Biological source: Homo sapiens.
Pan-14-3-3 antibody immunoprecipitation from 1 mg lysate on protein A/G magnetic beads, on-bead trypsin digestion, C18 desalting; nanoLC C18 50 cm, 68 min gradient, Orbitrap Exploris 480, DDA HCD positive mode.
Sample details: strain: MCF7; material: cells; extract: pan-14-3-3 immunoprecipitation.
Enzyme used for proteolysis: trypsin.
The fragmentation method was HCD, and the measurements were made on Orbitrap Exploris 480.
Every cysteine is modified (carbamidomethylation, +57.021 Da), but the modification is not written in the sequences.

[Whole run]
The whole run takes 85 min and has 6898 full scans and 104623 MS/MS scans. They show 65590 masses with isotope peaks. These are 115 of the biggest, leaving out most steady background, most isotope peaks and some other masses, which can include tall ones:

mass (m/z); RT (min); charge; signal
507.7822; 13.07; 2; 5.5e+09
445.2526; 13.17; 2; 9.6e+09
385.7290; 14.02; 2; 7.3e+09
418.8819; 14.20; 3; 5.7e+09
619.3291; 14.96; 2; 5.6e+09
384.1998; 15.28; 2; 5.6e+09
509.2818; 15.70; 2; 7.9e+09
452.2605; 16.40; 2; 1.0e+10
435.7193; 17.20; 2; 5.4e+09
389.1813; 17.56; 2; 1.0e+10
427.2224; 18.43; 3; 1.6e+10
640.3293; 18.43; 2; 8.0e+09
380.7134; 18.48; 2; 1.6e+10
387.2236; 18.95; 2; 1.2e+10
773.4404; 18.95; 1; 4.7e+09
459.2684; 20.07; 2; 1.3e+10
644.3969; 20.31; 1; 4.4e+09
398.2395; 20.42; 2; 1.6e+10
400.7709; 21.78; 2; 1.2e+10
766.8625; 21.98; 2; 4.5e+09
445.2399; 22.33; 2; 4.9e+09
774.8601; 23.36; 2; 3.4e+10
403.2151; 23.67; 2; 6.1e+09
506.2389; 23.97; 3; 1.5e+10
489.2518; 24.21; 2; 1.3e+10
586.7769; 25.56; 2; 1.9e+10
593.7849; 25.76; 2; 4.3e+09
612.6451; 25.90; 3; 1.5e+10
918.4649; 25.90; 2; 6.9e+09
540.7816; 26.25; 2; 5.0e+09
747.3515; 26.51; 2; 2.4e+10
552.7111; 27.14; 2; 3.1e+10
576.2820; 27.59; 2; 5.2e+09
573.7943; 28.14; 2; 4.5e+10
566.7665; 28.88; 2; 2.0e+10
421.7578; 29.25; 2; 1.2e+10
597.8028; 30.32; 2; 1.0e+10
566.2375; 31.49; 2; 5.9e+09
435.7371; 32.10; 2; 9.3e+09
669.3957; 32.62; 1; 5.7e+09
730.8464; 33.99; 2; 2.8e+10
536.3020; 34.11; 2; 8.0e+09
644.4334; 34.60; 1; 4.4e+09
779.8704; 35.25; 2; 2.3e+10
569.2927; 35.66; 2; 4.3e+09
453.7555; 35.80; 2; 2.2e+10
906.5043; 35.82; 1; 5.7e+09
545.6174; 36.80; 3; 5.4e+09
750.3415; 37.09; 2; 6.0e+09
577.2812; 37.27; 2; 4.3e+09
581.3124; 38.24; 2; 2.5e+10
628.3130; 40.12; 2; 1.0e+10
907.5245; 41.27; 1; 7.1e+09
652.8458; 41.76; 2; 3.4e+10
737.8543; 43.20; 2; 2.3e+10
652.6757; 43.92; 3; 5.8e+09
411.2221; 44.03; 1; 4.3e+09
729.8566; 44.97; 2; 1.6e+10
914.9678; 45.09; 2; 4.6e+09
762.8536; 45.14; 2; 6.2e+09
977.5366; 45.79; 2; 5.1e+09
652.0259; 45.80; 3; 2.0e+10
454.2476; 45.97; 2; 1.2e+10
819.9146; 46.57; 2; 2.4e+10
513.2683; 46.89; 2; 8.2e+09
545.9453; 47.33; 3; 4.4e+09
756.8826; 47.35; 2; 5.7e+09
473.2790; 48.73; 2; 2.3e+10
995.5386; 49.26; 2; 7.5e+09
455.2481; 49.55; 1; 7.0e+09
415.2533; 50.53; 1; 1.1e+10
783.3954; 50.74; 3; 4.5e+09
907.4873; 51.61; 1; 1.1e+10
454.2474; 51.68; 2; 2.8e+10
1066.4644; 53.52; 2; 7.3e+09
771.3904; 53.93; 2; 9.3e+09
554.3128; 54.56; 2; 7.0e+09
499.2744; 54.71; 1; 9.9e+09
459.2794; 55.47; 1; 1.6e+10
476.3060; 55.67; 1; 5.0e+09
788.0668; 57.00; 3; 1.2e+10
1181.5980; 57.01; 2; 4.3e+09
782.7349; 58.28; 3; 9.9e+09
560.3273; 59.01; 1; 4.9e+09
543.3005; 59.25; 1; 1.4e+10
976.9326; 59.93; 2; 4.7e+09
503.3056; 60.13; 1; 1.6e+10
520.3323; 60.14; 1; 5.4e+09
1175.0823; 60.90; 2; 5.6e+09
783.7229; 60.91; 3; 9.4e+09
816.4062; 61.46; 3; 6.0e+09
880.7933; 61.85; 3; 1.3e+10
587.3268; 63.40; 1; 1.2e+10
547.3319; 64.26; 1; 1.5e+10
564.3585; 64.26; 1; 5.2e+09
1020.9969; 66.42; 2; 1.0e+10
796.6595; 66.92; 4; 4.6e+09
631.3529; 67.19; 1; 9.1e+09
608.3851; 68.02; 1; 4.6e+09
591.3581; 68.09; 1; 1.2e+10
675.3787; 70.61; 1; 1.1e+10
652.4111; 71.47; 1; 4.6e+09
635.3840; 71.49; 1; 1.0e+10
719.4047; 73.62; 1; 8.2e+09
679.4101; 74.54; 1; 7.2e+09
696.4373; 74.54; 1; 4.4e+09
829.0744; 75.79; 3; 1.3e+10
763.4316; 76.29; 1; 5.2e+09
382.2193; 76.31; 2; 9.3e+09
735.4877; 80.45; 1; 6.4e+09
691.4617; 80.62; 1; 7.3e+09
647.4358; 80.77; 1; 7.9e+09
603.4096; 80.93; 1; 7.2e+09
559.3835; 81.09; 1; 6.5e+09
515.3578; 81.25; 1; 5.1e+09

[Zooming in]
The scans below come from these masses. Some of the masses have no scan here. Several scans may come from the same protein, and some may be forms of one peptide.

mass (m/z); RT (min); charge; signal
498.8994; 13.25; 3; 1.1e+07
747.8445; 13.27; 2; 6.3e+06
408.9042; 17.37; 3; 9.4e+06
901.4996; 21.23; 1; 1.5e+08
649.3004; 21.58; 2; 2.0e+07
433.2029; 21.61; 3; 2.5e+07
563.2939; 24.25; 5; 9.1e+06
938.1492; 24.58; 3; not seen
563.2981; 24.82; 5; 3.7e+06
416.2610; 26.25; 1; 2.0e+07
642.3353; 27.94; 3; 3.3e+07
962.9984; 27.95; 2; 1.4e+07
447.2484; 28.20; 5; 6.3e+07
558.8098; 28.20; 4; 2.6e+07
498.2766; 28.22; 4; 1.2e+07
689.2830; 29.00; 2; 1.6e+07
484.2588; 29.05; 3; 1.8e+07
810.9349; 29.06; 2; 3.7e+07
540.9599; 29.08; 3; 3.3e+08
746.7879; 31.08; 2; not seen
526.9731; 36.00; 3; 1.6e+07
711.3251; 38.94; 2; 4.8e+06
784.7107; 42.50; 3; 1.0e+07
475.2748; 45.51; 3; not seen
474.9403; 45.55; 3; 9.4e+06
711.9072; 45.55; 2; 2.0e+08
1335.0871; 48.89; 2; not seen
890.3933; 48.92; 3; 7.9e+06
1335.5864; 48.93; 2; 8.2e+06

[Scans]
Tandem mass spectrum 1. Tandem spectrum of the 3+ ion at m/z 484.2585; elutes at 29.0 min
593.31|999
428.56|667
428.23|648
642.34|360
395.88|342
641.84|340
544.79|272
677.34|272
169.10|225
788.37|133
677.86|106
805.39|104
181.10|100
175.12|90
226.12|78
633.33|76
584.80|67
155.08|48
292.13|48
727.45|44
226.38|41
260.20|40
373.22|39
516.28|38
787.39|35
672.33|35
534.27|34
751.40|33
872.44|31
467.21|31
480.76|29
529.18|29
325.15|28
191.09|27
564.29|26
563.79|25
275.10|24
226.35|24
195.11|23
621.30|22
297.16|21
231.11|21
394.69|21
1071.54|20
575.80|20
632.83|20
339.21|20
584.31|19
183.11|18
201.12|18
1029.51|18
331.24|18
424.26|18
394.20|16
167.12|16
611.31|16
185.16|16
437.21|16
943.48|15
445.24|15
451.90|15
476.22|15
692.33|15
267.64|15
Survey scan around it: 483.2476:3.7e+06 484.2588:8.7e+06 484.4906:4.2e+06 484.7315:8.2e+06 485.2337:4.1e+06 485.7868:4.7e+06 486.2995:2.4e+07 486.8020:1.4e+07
Peak assignments: 175.12 is y1, 373.22 is y3, 445.24 is y7++, 480.76 is y8++, 516.28 is y9++, 544.79 is y10++, 593.31 is y11++, 395.88 is y11+++, 641.84 is y12++, 428.23 is y12+++, 169.10 is b2, 672.33 is y5-NH3, 872.44 is y7-NH3, 943.48 is y8-NH3, 1071.54 is y10-NH3, 584.31 is y11-H2O++, 584.80 is y11-NH3++, 632.83 is y12-H2O++, 633.33 is y12-NH3++, 226.12 is PGA internal, 297.16 is PGAA internal, 428.56 is y12+++ iso1, 642.34 is y12++ iso1
Best match: PAPPGAASICRPTR
Reliability: 0.99
From: Insulin receptor substrate 1 (IRS1, P35568)

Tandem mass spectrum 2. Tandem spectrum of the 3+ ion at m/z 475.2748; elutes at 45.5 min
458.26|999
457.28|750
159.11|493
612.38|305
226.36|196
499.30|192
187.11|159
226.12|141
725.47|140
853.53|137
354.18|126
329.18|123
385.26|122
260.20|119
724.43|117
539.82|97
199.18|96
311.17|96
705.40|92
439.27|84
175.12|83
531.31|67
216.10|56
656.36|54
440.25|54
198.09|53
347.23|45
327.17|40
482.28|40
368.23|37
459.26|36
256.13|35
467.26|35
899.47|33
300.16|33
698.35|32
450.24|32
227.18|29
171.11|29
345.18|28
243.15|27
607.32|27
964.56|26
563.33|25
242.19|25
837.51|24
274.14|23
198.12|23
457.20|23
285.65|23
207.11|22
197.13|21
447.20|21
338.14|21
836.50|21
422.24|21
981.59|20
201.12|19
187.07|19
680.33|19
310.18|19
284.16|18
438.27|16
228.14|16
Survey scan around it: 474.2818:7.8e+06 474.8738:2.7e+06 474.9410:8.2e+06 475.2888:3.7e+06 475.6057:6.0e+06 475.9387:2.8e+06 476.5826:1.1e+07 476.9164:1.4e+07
Peak assignments: 175.12 is y1, 385.26 is y3, 499.30 is y4, 612.38 is y5, 725.47 is y6, 853.53 is y7, 981.59 is y8, 539.82 is y9++, 187.11 is b2, 274.14 is b3, 345.18 is b4, 698.35 is b7, 368.23 is y3-NH3, 836.50 is y7-NH3, 964.56 is y8-NH3, 531.31 is y9-NH3++, 256.13 is b3-H2O, 327.17 is b4-H2O, 680.33 is b7-H2O, 159.11 is a2, 354.18 is PQQ internal, 438.27 is IINP internal, 467.26 is PQQI internal, 837.51 is y7-NH3 iso1
Best match: SVSAPQQIINPIR isolated at M+1
Reliability: 0.99
From: Insulin receptor substrate 1 (IRS1, P35568)

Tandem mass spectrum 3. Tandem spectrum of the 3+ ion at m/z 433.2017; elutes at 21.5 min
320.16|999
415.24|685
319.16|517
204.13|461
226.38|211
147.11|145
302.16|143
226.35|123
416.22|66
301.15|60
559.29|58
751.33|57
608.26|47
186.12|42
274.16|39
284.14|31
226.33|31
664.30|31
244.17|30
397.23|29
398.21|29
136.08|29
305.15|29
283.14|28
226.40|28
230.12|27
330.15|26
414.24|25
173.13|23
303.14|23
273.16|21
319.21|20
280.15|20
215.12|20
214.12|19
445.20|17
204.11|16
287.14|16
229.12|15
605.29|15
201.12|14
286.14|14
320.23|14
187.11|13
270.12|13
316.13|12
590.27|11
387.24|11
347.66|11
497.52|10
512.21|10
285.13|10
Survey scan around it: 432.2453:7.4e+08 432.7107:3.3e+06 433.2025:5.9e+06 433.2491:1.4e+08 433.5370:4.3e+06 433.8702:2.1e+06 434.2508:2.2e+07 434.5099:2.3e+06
Peak assignments: 147.11 is y1, 244.17 is y2, 559.29 is y5, 280.15 is y5++, 186.12 is b2, 273.16 is b3, 445.20 is b5, 608.26 is b6, 136.08 is immonium Y
Best match: KGSGDYMPMSPK
Reliability: 0.90
From: Insulin receptor substrate 1 (IRS1, P35568)

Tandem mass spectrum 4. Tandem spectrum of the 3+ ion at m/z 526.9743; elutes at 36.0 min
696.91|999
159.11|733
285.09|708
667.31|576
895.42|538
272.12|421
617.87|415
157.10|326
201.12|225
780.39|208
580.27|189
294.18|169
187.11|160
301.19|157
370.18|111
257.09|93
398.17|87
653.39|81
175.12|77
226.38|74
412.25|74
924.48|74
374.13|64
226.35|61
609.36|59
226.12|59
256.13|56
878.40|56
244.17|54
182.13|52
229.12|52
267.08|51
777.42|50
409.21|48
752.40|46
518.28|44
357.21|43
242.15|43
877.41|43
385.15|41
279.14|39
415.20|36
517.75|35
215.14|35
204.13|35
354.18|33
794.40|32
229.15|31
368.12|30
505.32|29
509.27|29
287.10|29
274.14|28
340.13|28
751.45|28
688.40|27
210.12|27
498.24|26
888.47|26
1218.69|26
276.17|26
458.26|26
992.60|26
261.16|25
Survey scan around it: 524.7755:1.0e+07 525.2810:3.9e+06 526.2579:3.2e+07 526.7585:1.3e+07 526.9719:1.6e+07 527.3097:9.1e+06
Peak assignments: 175.12 is y1, 505.32 is y8++, 617.87 is y10++, 653.39 is y11++, 696.91 is y12++, 187.11 is b2, 274.14 is b3, 751.45 is y6-NH3, 992.60 is y8-NH3, 609.36 is y10-NH3++, 688.40 is y12-NH3++, 256.13 is b3-H2O, 794.40 is b8-NH3, 159.11 is a2, 354.18 is PQQ internal
Best match: SVSAPQQIINPIRR
Reliability: 0.90
From: Insulin receptor substrate 1 (IRS1, P35568)
Apparently also in the isolation window: GVDLSGNDFK (2+, m/z 526.26): 157.10 is b2, 272.12 is b3, 294.18 is y2, 409.21 is y3, 580.27 is y5, 667.31 is y6, 780.39 is y7, 895.42 is y8

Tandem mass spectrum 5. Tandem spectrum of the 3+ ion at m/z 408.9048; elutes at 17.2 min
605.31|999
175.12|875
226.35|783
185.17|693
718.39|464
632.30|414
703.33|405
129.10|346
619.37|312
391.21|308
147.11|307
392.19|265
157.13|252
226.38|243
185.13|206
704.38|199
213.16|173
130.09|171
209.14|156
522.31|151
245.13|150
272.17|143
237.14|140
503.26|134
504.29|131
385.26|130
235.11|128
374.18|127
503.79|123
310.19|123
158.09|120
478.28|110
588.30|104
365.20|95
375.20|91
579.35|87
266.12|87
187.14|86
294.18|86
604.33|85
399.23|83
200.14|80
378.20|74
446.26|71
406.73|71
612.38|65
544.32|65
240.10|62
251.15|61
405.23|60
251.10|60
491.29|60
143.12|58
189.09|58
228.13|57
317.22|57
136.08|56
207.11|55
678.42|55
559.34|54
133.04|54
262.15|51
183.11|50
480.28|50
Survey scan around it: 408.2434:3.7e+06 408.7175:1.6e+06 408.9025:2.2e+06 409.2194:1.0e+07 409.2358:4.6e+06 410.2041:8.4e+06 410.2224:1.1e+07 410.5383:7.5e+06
Peak assignments: 175.12 is y1, 272.17 is y2, 385.26 is y3, 522.31 is y4, 619.37 is y5, 310.19 is y5++, 480.28 is y8++, 544.32 is y9++, 266.12 is b2, 365.20 is b3, 478.28 is b4, 158.09 is y1-NH3
Best match: HQVLQPHLPR
Reliability: 0.99
From: Insulin receptor substrate 1 (IRS1, P35568)

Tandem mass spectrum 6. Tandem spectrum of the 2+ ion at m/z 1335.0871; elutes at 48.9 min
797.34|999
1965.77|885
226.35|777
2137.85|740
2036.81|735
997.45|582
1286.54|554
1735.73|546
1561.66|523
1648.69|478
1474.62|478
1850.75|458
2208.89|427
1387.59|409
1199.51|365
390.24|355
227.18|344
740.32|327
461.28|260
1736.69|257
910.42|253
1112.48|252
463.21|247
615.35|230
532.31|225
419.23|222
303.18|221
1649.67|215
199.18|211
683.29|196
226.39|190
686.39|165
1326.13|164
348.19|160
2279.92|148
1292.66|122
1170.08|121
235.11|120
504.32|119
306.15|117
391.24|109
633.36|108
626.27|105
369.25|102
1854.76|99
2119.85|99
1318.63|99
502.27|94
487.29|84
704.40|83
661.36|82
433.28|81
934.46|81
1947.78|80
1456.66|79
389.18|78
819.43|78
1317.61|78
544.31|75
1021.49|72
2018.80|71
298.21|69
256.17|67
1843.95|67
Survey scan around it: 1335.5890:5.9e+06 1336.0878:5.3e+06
Peak assignments: 303.18 is y3, 463.21 is y4, 626.27 is y5, 683.29 is y6, 740.32 is y7, 797.34 is y8, 910.42 is y9, 997.45 is y10, 1112.48 is y11, 1199.51 is y12, 1286.54 is y13, 1387.59 is y14, 1474.62 is y15, 1561.66 is y16, 1648.69 is y17, 1735.73 is y18, 1850.75 is y19, 1965.77 is y20, 2036.81 is y21, 2137.85 is y22, 2208.89 is y23, 2279.92 is y24, 227.18 is b2, 390.24 is b3, 461.28 is b4, 532.31 is b5, 633.36 is b6, 704.40 is b7, 819.43 is b8, 934.46 is b9, 1021.49 is b10, 1947.78 is y20-H2O, 2018.80 is y21-H2O, 2119.85 is y22-H2O, 615.35 is b6-H2O, 686.39 is b7-H2O, 199.18 is a2, 433.28 is a4, 504.32 is a5, 235.11 is YA internal, 306.15 is YAA internal, 348.19 is LYA internal, 419.23 is LYAA internal
Best match: LLYAATADDSSSSTSSDSLGGGYCGAR
Reliability: 0.99
From: Insulin receptor substrate 1 (IRS1, P35568)

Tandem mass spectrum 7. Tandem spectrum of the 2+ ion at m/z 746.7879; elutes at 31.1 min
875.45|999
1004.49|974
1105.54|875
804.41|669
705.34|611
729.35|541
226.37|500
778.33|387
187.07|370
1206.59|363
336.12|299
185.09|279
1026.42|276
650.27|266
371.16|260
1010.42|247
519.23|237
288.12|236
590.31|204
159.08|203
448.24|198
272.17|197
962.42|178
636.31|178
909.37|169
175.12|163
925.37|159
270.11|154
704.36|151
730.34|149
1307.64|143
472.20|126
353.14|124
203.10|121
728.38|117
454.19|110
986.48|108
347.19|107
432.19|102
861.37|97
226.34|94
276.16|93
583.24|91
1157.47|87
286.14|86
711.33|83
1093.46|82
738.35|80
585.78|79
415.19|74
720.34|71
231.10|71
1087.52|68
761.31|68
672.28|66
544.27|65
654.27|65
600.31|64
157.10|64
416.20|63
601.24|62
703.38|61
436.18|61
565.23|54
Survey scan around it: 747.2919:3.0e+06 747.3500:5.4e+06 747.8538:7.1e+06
Peak assignments: 175.12 is y1, 272.17 is y2, 519.23 is y4, 650.27 is y5, 778.33 is y6, 909.37 is y7, 1010.42 is y8, 1157.47 is y9, 336.12 is b3, 761.31 is y6-NH3, 1093.46 is y9-CH4SO
Best match: GDYM[Oxidation]TMQMSCPR
Reliability: 0.50
Close rivals: GDYMTM[Oxidation]QMSCPR, 0.45
Same sequence; the site is what is uncertain.
From: Insulin receptor substrate 1 (IRS1, P35568)
Apparently also in the isolation window: GETTTEAVDAATAEK (2+, m/z 747.35): 187.07 is b2, 276.16 is y2, 288.12 is b3, 347.19 is y3, 448.24 is y4, 590.31 is y6, 705.34 is y7, 804.41 is y8, 875.45 is y9, 1004.49 is y10, 1105.54 is y11, 1206.59 is y12, 1307.64 is y13

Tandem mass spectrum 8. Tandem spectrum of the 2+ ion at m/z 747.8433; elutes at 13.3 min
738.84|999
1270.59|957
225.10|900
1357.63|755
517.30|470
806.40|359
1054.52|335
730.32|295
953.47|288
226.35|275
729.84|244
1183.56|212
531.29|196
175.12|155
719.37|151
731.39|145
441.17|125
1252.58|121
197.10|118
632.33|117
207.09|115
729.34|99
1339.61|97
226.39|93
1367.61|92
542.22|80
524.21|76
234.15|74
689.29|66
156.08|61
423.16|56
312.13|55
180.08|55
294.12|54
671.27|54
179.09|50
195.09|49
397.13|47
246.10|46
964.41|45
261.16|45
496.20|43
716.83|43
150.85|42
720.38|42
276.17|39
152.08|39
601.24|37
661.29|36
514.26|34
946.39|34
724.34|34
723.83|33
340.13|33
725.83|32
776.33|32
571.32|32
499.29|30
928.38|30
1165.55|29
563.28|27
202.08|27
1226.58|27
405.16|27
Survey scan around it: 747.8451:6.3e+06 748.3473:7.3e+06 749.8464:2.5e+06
Peak assignments: 175.12 is y1, 276.17 is y2, 531.29 is y5, 632.33 is y6, 719.37 is y7, 806.40 is y8, 953.47 is y9, 1054.52 is y10, 1183.56 is y11, 1270.59 is y12, 1357.63 is y13, 225.10 is b2, 312.13 is b3, 441.17 is b4, 542.22 is b5, 689.29 is b6, 964.41 is b9, 1165.55 is y11-H2O, 1252.58 is y12-H2O, 1339.61 is y13-H2O, 207.09 is b2-H2O, 294.12 is b3-H2O, 423.16 is b4-H2O, 524.21 is b5-H2O, 671.27 is b6-H2O, 946.39 is b9-H2O, 197.10 is a2, 661.29 is a6, 738.84 is precursor-H2O++
Best match: HSSETFSSTPSATR
Reliability: 0.99
From: Insulin receptor substrate 1 (IRS1, P35568)

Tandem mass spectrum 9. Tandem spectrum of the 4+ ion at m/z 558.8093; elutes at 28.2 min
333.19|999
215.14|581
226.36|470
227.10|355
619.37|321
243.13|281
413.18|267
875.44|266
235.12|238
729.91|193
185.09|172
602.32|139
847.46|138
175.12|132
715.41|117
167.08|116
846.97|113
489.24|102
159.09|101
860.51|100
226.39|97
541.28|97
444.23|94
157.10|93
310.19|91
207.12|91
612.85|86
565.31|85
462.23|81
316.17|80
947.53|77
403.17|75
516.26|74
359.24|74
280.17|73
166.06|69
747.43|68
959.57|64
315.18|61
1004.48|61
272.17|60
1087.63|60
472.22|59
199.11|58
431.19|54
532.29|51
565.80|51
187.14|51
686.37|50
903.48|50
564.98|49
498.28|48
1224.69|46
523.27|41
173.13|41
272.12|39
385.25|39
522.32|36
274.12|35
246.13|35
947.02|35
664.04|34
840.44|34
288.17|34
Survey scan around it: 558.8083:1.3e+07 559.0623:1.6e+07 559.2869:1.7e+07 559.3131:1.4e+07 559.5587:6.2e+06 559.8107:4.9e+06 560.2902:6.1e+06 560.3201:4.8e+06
Compared with scan 5, the neutral mass is about 1007.52 Da heavier. Recurring here: scan 5's y1, y2, y3, y4, y5 and y5++.
Peak assignments: 175.12 is y1, 272.17 is y2, 385.25 is y3, 522.32 is y4, 619.37 is y5, 310.19 is y5++, 207.12 is y5+++, 747.43 is y6, 860.51 is y7, 959.57 is y8, 1087.63 is y9, 1224.69 is y10, 612.85 is y10++, 729.91 is y12++, 846.97 is y14++, 564.98 is y14+++, 947.02 is y16++, 664.04 is y17+++, 498.28 is y17++++, 243.13 is b2, 215.14 is a2, 532.29 is PSLPH internal, 565.31 is y14+++ iso1, 847.46 is y14++ iso1, 947.53 is y16++ iso1
Best match: LEPSLPHPHHQVLQPHLPR
Reliability: 0.99
From: Insulin receptor substrate 1 (IRS1, P35568)

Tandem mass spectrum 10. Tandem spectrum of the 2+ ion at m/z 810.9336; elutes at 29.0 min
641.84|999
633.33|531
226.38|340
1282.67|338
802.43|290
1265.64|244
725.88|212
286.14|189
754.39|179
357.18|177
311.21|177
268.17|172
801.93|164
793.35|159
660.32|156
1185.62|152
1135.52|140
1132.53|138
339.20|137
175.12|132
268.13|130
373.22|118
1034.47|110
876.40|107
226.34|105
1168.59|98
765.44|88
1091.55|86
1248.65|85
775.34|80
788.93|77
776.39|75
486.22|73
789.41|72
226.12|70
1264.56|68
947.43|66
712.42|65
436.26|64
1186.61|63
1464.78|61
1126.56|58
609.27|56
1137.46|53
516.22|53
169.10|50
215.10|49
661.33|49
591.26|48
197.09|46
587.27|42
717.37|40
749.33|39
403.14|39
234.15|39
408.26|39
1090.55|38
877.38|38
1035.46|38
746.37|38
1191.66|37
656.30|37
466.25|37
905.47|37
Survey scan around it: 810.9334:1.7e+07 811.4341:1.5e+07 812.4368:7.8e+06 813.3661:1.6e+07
Against scan 1, this peptide measures about 170.10 Da heavier. The two peak together, so the shorter may have broken off the longer in the ion source. Shared peaks include that scan's y1, y3 and y12++. Shifted by that mass: scan 1's b2 to 339.20 (b4 here).
Peak assignments: 175.12 is y1, 373.22 is y3, 1185.62 is y11, 1282.67 is y12, 641.84 is y12++, 725.88 is y14++, 754.39 is y15++, 268.17 is b3, 339.20 is b4, 436.26 is b5, 1248.65 is b13, 1168.59 is y11-NH3, 1265.64 is y12-NH3, 633.33 is y12-NH3++, 717.37 is y14-NH3++, 311.21 is a4, 408.26 is a5, 801.93 is precursor-H2O++, 169.10 is PA internal, 226.12 is GPA internal, 802.43 is precursor-H2O++ iso1
Best match: LGPAPPGAASICRPTR
Reliability: 0.99
From: Insulin receptor substrate 1 (IRS1, P35568)

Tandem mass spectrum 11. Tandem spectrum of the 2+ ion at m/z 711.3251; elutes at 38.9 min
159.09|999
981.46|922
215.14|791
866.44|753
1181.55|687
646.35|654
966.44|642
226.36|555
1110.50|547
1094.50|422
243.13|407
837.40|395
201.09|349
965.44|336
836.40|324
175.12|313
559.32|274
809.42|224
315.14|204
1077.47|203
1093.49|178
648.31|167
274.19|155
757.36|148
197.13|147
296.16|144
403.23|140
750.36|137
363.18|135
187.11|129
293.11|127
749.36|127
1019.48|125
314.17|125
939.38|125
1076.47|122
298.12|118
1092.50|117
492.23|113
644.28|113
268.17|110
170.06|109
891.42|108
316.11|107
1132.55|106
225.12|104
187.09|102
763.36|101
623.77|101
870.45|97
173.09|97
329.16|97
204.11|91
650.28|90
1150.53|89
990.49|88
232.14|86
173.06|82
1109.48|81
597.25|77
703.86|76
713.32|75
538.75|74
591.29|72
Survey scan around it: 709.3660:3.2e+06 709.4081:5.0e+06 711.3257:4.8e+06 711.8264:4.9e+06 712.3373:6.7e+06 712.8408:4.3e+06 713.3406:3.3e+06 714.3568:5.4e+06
Peak assignments: 175.12 is y1, 232.14 is y2, 363.18 is y3, 492.23 is y4, 591.29 is y5, 648.31 is y6, 749.36 is y7, 836.40 is y8, 965.44 is y9, 1093.49 is y10, 329.16 is b3, 1076.47 is y10-NH3, 159.09 is immonium W
Best match: AAWQESTGVEMGR
Reliability: 0.99
From: Insulin receptor substrate 1 (IRS1, P35568)

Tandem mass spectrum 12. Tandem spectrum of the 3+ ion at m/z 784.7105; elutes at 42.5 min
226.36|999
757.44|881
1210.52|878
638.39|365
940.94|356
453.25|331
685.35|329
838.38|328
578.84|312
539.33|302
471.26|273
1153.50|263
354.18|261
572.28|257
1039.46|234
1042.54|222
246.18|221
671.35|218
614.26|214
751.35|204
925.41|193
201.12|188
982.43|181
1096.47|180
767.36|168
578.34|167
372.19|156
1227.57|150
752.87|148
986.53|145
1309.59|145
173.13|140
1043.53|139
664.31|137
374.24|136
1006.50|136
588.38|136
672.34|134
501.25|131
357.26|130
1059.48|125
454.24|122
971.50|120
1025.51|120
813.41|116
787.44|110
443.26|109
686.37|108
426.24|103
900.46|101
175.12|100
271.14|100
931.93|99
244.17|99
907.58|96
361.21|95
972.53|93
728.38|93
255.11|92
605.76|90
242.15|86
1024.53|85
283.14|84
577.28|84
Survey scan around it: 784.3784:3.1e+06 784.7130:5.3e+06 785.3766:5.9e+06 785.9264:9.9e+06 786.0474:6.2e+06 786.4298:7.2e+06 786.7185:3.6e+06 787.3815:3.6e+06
Peak assignments: 246.18 is y2, 361.21 is y3, 664.31 is y6, 751.35 is y7, 838.38 is y8, 925.41 is y9, 982.43 is y10, 1039.46 is y11, 1096.47 is y12, 1153.50 is y13, 1210.52 is y14, 605.76 is y14++, 1309.59 is y15, 940.94 is y22++, 271.14 is b3, 372.19 is b4, 471.26 is b5, 900.46 is b10, 971.50 is b11, 1042.54 is b12, 931.93 is y22-H2O++, 354.18 is b4-H2O, 453.25 is b5-H2O, 1024.53 is b12-H2O, 1025.51 is b12-NH3, 443.26 is a5, 173.13 is TV-CO internal, 201.12 is TV internal, 242.15 is AAV internal, 501.25 is PFGAGA internal
Best match: VGNTVPFGAGAAVGGGGGSSSSSEDVK isolated at M+1
Reliability: 0.99
From: Insulin receptor substrate 1 (IRS1, P35568)

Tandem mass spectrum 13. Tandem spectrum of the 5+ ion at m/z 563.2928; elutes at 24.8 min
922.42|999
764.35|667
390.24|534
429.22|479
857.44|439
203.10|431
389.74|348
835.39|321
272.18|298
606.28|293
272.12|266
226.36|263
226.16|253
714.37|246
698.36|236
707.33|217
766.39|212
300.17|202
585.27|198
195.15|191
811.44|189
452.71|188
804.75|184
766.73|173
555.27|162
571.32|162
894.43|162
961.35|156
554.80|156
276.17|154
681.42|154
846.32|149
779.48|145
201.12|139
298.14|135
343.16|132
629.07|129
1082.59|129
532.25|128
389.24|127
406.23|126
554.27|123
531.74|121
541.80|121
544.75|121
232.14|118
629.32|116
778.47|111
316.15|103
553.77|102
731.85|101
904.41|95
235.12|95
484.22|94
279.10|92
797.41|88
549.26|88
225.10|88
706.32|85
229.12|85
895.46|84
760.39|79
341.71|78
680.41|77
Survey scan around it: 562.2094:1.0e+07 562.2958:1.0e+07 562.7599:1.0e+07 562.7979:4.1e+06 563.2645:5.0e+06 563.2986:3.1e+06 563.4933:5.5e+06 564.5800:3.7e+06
Peak assignments: 760.39 is y8, 857.44 is y9, 429.22 is y9++, 1082.59 is y11, 541.80 is y11++, 714.37 is y21+++, 804.75 is y24+++, 300.17 is b2, 797.41 is b15++, 272.18 is a2
Best match: LWTN[Deamidated]GVGGHHSHVLPHPKPPVESSGGK
Reliability: 0.55
Close rivals: LWTNGVGGHHSHVLPHPKPPVESSGGK isolated at M+1, 0.05
Either deamidation, or the instrument picked a heavier isotope.
From: Insulin receptor substrate 1 (IRS1, P35568), if the peptide is right

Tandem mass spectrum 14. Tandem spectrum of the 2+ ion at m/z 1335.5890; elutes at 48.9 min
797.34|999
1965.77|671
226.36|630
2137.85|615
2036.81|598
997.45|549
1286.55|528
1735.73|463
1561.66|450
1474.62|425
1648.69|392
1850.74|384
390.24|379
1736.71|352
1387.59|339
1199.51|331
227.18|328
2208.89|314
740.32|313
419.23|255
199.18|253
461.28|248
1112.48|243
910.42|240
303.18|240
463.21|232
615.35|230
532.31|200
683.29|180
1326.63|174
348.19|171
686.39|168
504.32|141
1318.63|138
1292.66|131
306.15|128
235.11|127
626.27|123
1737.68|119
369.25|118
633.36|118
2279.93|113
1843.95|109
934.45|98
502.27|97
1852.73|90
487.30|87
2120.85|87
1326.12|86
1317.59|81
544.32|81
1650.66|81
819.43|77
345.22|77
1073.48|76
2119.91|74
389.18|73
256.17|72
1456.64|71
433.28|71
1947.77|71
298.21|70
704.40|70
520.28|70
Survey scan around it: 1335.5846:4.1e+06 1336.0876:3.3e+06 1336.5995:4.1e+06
Peak assignments: 303.18 is y3, 463.21 is y4, 626.27 is y5, 683.29 is y6, 740.32 is y7, 797.34 is y8, 910.42 is y9, 997.45 is y10, 1112.48 is y11, 1199.51 is y12, 1286.55 is y13, 1387.59 is y14, 1474.62 is y15, 1561.66 is y16, 1648.69 is y17, 1735.73 is y18, 1850.74 is y19, 1965.77 is y20, 2036.81 is y21, 2137.85 is y22, 2208.89 is y23, 2279.93 is y24, 227.18 is b2, 390.24 is b3, 461.28 is b4, 532.31 is b5, 633.36 is b6, 704.40 is b7, 819.43 is b8, 934.45 is b9, 1947.77 is y20-H2O, 2120.85 is y22-NH3, 615.35 is b6-H2O, 686.39 is b7-H2O, 199.18 is a2, 433.28 is a4, 504.32 is a5, 235.11 is YA internal, 306.15 is YAA internal, 348.19 is LYA internal, 419.23 is LYAA internal
Best match: LLYAATADDSSSSTSSDSLGGGYCGAR isolated at M+1
Reliability: 0.99
From: Insulin receptor substrate 1 (IRS1, P35568)

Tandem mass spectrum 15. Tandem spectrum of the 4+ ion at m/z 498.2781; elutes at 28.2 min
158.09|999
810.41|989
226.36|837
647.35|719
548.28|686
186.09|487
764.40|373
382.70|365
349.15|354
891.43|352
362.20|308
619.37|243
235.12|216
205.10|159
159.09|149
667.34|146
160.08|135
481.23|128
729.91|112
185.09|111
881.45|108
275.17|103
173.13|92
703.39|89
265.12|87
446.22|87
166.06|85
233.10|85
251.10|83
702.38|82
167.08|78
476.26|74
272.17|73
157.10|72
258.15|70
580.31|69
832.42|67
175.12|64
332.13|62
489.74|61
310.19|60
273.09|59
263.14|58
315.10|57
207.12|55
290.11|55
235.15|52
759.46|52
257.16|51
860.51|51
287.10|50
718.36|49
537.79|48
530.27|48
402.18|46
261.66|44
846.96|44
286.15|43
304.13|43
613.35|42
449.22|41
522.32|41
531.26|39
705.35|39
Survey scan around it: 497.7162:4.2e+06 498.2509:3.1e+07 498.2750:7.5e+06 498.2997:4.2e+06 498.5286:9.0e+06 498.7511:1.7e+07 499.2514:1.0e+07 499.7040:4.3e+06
Relative to scan 9, the neutral mass is about 242.12 Da lighter. The two peak together, so the shorter may have broken off the longer in the ion source. Shared peaks include that scan's y1, y2, y4, y5, y5++, y7, y12++ and y14++.
Peak assignments: 175.12 is y1, 272.17 is y2, 522.32 is y4, 261.66 is y4++, 619.37 is y5, 310.19 is y5++, 860.51 is y7, 729.91 is y12++, 846.96 is y14++, 185.09 is b2, 158.09 is y1-NH3, 167.08 is b2-H2O, 157.10 is a2
Best match: PSLPHPHHQVLQPHLPR
Reliability: 0.99
From: Insulin receptor substrate 1 (IRS1, P35568)

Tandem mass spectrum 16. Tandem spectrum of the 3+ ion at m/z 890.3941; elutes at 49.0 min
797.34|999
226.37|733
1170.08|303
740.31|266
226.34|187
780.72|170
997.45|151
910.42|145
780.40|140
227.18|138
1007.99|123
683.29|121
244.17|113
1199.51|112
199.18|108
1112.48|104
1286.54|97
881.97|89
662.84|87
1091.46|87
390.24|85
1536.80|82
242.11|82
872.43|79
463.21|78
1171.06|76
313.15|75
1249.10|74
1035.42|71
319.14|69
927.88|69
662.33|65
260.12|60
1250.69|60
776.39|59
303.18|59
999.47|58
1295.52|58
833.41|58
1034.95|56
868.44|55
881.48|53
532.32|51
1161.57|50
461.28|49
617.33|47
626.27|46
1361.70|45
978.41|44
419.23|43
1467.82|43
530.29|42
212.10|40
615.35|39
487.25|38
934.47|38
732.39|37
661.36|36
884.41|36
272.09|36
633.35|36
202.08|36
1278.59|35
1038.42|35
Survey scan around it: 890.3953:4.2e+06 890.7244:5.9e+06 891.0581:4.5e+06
The same neutral mass as scan 6, at another charge and at about the same time. The peaks in common include scan 6's y6, y7, y8, y9, y10, y11, y12 and y13.
Peak assignments: 303.18 is y3, 463.21 is y4, 626.27 is y5, 683.29 is y6, 740.31 is y7, 797.34 is y8, 910.42 is y9, 997.45 is y10, 1112.48 is y11, 1199.51 is y12, 1286.54 is y13, 227.18 is b2, 390.24 is b3, 461.28 is b4, 532.32 is b5, 633.35 is b6, 615.35 is b6-H2O, 199.18 is a2, 419.23 is LYAA internal
Best match: LLYAATADDSSSSTSSDSLGGGYCGAR
Reliability: 0.99
From: Insulin receptor substrate 1 (IRS1, P35568)

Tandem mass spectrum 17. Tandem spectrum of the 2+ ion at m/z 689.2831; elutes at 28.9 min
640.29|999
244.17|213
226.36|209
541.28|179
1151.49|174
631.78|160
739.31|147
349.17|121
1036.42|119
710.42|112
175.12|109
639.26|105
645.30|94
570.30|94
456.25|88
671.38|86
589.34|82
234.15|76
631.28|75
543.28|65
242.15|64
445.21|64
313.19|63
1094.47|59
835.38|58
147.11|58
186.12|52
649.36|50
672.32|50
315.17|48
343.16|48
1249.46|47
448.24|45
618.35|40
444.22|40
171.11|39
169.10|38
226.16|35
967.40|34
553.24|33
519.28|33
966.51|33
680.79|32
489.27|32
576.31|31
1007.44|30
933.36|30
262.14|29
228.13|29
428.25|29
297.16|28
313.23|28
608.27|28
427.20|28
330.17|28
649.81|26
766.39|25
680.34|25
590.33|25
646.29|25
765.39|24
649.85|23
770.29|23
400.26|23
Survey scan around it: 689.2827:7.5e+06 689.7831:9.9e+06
Compared with scan 3, this peptide measures about 79.97 Da heavier. The peaks in common include that scan's b2, b5, b6, y1 and y2. Shifted by that mass: scan 3's y5 to 639.26.
Peak assignments: 147.11 is y1, 244.17 is y2, 639.26 is y5, 770.29 is y6, 933.36 is y7, 1249.46 is y11, 186.12 is b2, 445.21 is b5, 608.27 is b6, 739.31 is b7, 967.40 is b9, 226.16 is y2-H2O, 313.19 is y3-H3PO4, 541.28 is y5-H3PO4, 672.32 is y6-H3PO4, 835.38 is y7-H3PO4, 1007.44 is y9-H3PO4, 1094.47 is y10-H3PO4, 1151.49 is y11-H3PO4, 169.10 is b2-NH3, 427.20 is b5-H2O, 1036.42 is b10-H3PO4, 640.29 is precursor-H3PO4++
Best match: KGSGDYMPMS[Phospho]PK
Reliability: 0.99
From: Insulin receptor substrate 1 (IRS1, P35568)

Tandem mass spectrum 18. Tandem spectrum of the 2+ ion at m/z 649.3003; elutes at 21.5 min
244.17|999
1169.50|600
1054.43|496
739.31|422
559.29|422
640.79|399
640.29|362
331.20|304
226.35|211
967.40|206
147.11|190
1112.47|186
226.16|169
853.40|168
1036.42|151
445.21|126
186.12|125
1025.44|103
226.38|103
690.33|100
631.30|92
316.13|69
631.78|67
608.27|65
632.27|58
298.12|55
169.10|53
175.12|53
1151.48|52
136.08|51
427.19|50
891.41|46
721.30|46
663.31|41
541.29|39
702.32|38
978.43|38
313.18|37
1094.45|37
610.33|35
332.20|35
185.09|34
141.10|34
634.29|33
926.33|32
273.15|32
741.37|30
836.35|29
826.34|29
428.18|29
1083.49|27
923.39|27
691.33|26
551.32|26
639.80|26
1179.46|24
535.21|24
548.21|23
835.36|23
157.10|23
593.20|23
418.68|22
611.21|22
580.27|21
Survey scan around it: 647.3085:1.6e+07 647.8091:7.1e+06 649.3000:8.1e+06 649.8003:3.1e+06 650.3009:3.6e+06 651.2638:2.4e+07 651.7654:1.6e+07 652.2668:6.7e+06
Same neutral mass as scan 3, at another charge and at about the same time. Recurring here: scan 3's b2, b3, b5, b6, y1, y2 and y5.
Peak assignments: 147.11 is y1, 244.17 is y2, 331.20 is y3, 559.29 is y5, 690.33 is y6, 853.40 is y7, 1025.44 is y9, 1112.47 is y10, 1169.50 is y11, 186.12 is b2, 273.15 is b3, 445.21 is b5, 608.27 is b6, 739.31 is b7, 418.68 is b8++, 967.40 is b9, 1054.43 is b10, 1151.48 is b11, 226.16 is y2-H2O, 313.18 is y3-H2O, 169.10 is b2-NH3, 428.18 is b5-NH3, 721.30 is b7-H2O, 1036.42 is b10-H2O, 640.29 is precursor-H2O++, 640.79 is precursor-NH3++, 157.10 is SP-CO internal, 185.09 is SP internal, 298.12 is PMS-H2O internal, 316.13 is PMS internal, 136.08 is immonium Y
Best match: KGSGDYMPMSPK
Reliability: 0.99
From: Insulin receptor substrate 1 (IRS1, P35568)

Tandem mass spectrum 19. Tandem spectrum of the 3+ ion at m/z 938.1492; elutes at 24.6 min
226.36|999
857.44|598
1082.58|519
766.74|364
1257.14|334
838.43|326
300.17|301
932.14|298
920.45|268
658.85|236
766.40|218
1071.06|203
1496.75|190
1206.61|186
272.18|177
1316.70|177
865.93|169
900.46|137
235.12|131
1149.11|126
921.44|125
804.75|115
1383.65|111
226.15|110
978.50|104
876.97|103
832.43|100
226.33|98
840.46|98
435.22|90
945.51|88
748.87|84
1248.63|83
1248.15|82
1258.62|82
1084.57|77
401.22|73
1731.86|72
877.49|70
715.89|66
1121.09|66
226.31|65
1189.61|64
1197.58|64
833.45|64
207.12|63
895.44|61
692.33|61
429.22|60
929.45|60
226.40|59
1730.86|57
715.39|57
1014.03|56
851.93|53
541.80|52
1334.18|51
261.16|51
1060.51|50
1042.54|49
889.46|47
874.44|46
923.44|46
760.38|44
Peak assignments: 261.16 is y3, 435.22 is y5, 760.38 is y8, 857.44 is y9, 429.22 is y9++, 1082.58 is y11, 541.80 is y11++, 1316.70 is y13, 658.85 is y13++, 715.39 is y14++, 833.45 is y16++, 876.97 is y17++, 945.51 is y18++, 1014.03 is y19++, 1042.54 is y20++, 1071.06 is y21++, 1149.11 is y23++, 1206.61 is y24++, 804.75 is y24+++, 1257.14 is y25++, 838.43 is y25+++, 900.46 is y26+++, 300.17 is b2, 401.22 is b3, 923.44 is b9, 1060.51 is b10, 1383.65 is b13, 692.33 is b13++, 1496.75 is b14, 748.87 is b14++, 1730.86 is b16, 865.93 is b16++, 978.50 is b18++, 1189.61 is b22++, 1248.15 is y25-H2O++, 1248.63 is y25-NH3++, 272.18 is a2, 895.44 is a9, 932.14 is precursor-H2O+++, 207.12 is PH-CO internal, 226.15 is PK internal, 235.12 is PH internal, 715.89 is y14++ iso1, 1731.86 is b16 iso1
Best match: LWTN[Deamidated]GVGGHHSHVLPHPKPPVESSGGK
Reliability: 0.98
From: Insulin receptor substrate 1 (IRS1, P35568)

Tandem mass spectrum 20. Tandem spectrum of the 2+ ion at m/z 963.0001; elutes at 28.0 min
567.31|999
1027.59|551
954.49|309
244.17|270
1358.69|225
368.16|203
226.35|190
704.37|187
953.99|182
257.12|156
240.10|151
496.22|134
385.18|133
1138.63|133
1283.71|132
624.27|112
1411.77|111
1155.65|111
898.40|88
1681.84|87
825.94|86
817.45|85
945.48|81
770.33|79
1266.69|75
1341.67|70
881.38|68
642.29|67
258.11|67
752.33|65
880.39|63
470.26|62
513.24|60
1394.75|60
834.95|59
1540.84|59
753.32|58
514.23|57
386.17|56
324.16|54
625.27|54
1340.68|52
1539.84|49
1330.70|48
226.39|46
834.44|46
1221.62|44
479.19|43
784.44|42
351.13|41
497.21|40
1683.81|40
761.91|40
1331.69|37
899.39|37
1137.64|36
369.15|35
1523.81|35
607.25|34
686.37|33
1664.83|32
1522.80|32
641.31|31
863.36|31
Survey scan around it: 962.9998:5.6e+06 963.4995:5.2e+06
Peak assignments: 244.17 is y2, 470.26 is y4, 567.31 is y5, 704.37 is y6, 817.45 is y7, 1027.59 is y9, 1155.65 is y10, 1283.71 is y11, 1411.77 is y12, 1539.84 is y13, 834.44 is y14++, 258.11 is b2, 386.17 is b3, 514.23 is b4, 642.29 is b5, 770.33 is b6, 898.40 is b7, 1221.62 is b10, 1358.69 is b11, 1681.84 is b14, 686.37 is y6-H2O, 1137.64 is y10-H2O, 1138.63 is y10-NH3, 1266.69 is y11-NH3, 1394.75 is y12-NH3, 1522.80 is y13-NH3, 761.91 is y13-NH3++, 825.94 is y14-NH3++, 240.10 is b2-H2O, 368.16 is b3-H2O, 496.22 is b4-H2O, 624.27 is b5-H2O, 625.27 is b5-NH3, 752.33 is b6-H2O, 753.32 is b6-NH3, 880.39 is b7-H2O, 881.38 is b7-NH3, 1340.68 is b11-H2O, 1341.67 is b11-NH3, 1664.83 is b14-NH3, 953.99 is precursor-H2O++, 954.49 is precursor-NH3++, 257.12 is QQ internal, 324.16 is PPE internal, 385.18 is QQQ internal, 513.24 is QQQQ internal, 834.95 is y14++ iso1, 1523.81 is y13-NH3 iso1, 1540.84 is y13 iso1
Best match: EQQQQQQPLLHPPEPK
Reliability: 0.99
From: Insulin receptor substrate 1 (IRS1, P35568)

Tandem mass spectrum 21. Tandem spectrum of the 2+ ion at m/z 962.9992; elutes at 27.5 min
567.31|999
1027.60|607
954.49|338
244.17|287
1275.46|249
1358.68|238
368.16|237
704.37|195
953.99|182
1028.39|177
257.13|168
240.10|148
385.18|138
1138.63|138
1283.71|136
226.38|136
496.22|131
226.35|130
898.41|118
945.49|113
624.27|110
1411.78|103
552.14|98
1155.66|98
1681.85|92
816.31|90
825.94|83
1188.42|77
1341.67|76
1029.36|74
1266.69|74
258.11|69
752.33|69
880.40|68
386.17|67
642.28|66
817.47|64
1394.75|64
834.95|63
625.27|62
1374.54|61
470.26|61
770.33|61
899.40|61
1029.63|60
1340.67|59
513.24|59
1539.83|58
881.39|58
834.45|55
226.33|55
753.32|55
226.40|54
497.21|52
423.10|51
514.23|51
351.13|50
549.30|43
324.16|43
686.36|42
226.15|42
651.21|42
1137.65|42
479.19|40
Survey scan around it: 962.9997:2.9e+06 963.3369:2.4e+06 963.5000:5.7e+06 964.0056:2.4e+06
The same precursor as scan 20. Recurring here: scan 20's y5, y6, y9, y10, y11, y12, y13 and y14++.
Peak assignments: 244.17 is y2, 470.26 is y4, 567.31 is y5, 704.37 is y6, 1027.60 is y9, 1155.66 is y10, 1283.71 is y11, 1411.78 is y12, 1539.83 is y13, 834.45 is y14++, 258.11 is b2, 386.17 is b3, 514.23 is b4, 642.28 is b5, 770.33 is b6, 898.41 is b7, 1358.68 is b11, 1681.85 is b14, 226.15 is y2-H2O, 549.30 is y5-H2O, 686.36 is y6-H2O, 1137.65 is y10-H2O, 1138.63 is y10-NH3, 1266.69 is y11-NH3, 1394.75 is y12-NH3, 825.94 is y14-NH3++, 240.10 is b2-H2O, 368.16 is b3-H2O, 496.22 is b4-H2O, 624.27 is b5-H2O, 752.33 is b6-H2O, 753.32 is b6-NH3, 880.40 is b7-H2O, 881.39 is b7-NH3, 1340.67 is b11-H2O, 1341.67 is b11-NH3, 953.99 is precursor-H2O++, 954.49 is precursor-NH3++, 257.13 is QQ internal, 324.16 is PPE internal, 385.18 is QQQ internal, 513.24 is QQQQ internal, 834.95 is y14++ iso1
Best match: EQQQQQQPLLHPPEPK
Reliability: 0.99
From: Insulin receptor substrate 1 (IRS1, P35568)
Apparently also in the isolation window: CDM[Oxidation]EVSCPDGYTCCR (2+, m/z 963.33): 423.10 is b3, 552.14 is b4, 651.21 is b5, 816.31 is y6, 1188.42 is y9, 1275.46 is y10

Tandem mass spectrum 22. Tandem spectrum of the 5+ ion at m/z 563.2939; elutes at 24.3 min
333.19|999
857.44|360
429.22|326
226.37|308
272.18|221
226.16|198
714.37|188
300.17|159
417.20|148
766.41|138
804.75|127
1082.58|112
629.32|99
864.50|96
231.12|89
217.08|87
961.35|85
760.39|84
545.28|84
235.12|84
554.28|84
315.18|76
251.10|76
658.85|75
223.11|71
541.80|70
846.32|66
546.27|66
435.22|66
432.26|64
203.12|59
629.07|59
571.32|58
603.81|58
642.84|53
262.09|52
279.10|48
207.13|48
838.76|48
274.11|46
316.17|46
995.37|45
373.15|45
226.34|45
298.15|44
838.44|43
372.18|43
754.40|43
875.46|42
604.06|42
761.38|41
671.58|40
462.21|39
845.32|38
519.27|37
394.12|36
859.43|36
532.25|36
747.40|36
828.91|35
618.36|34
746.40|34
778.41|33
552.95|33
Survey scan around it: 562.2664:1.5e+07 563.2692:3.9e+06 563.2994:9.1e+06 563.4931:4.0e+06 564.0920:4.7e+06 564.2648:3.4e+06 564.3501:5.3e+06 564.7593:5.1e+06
Same neutral mass as scan 19, at another charge and at about the same time. Recurring here: scan 19's y5, y8, y9, y9++, y11, y11++, y13++ and y24+++.
Peak assignments: 435.22 is y5, 760.39 is y8, 857.44 is y9, 429.22 is y9++, 1082.58 is y11, 541.80 is y11++, 658.85 is y13++, 714.37 is y21+++, 747.40 is y22+++, 766.41 is y23+++, 804.75 is y24+++, 300.17 is b2, 272.18 is a2, 274.11 is TN[Deamidated]G internal
Best match: LWTN[Deamidated]GVGGHHSHVLPHPKPPVESSGGK
Reliability: 0.55
Close rivals: LWTNGVGGHHSHVLPHPKPPVESSGGK isolated at M+1, 0.35
Either deamidation, or the instrument picked a heavier isotope.
From: Insulin receptor substrate 1 (IRS1, P35568)

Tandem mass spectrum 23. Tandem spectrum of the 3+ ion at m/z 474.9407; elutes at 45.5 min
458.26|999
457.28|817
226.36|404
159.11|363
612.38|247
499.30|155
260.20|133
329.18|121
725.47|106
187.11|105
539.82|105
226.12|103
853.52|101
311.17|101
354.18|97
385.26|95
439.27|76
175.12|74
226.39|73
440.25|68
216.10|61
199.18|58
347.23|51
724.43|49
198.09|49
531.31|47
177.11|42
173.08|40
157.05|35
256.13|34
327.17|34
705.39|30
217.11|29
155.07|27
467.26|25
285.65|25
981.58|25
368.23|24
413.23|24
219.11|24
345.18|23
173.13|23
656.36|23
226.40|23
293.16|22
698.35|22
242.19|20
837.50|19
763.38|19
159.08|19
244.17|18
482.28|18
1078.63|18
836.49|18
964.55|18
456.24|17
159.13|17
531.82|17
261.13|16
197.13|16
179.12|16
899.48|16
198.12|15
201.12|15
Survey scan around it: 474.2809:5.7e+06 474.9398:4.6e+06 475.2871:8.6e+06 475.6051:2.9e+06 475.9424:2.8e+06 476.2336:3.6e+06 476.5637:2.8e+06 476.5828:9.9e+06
Relative to scan 4, the neutral mass is about 156.10 Da lighter. Shared peaks include scan 4's b2 and y1. Moved by the same mass, divided by the ion's charge: that scan's y10++ to 539.82 (y9++ here).
Peak assignments: 175.12 is y1, 385.26 is y3, 499.30 is y4, 612.38 is y5, 725.47 is y6, 853.52 is y7, 981.58 is y8, 1078.63 is y9, 539.82 is y9++, 187.11 is b2, 345.18 is b4, 698.35 is b7, 368.23 is y3-NH3, 482.28 is y4-NH3, 836.49 is y7-NH3, 964.55 is y8-NH3, 531.31 is y9-NH3++, 256.13 is b3-H2O, 327.17 is b4-H2O, 159.11 is a2, 354.18 is PQQ internal, 467.26 is PQQI internal, 837.50 is y7-NH3 iso1
Best match: SVSAPQQIINPIR
Reliability: 0.99
From: Insulin receptor substrate 1 (IRS1, P35568)

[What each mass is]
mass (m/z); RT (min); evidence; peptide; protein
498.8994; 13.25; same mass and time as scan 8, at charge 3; HSSETFSSTPSATR; IRS1
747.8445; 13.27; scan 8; HSSETFSSTPSATR; IRS1
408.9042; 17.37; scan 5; HQVLQPHLPR; IRS1
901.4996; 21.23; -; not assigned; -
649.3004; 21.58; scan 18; KGSGDYMPMSPK; IRS1
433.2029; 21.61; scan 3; KGSGDYMPMSPK; IRS1
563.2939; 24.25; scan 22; LWTN[Deamidated]GVGGHHSHVLPHPKPPVESSGGK (uncertain); IRS1
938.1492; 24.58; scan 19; LWTN[Deamidated]GVGGHHSHVLPHPKPPVESSGGK; IRS1
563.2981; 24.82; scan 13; LWTN[Deamidated]GVGGHHSHVLPHPKPPVESSGGK (uncertain); IRS1, if the peptide is right
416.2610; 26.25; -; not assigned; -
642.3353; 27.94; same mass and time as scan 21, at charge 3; EQQQQQQPLLHPPEPK; IRS1
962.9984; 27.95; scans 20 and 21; EQQQQQQPLLHPPEPK; IRS1
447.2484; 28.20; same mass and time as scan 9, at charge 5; LEPSLPHPHHQVLQPHLPR; IRS1
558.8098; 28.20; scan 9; LEPSLPHPHHQVLQPHLPR; IRS1
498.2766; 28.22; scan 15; PSLPHPHHQVLQPHLPR; IRS1
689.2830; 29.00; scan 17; KGSGDYMPMS[Phospho]PK; IRS1
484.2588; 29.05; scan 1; PAPPGAASICRPTR; IRS1
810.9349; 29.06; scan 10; LGPAPPGAASICRPTR; IRS1
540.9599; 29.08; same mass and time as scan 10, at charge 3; LGPAPPGAASICRPTR; IRS1
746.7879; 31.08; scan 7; GDYM[Oxidation]TMQMSCPR (site uncertain); IRS1
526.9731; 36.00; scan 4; SVSAPQQIINPIRR; IRS1
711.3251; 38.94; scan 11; AAWQESTGVEMGR; IRS1
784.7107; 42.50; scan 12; VGNTVPFGAGAAVGGGGGSSSSSEDVK isolated at M+1; IRS1
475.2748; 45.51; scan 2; SVSAPQQIINPIR isolated at M+1; IRS1
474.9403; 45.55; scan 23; SVSAPQQIINPIR; IRS1
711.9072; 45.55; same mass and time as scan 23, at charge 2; SVSAPQQIINPIR; IRS1
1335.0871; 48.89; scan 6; LLYAATADDSSSSTSSDSLGGGYCGAR; IRS1
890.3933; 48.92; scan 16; LLYAATADDSSSSTSSDSLGGGYCGAR; IRS1
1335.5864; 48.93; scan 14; LLYAATADDSSSSTSSDSLGGGYCGAR isolated at M+1; IRS1

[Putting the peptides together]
- Scans 1, 2, 3, 4, 5, 6, 7, 8, 9, 10, 11, 12, 14, 15, 16, 17, 18, 19, 20, 21, 22 and 23: 15 peptides of Insulin receptor substrate 1 (IRS1, P35568). These scans cover residues 627-652, 698-724, 798-843, 876-891, 952-980, 987-998 and 1099-1139 of its 1242 residues. Scan 13 may belong here too.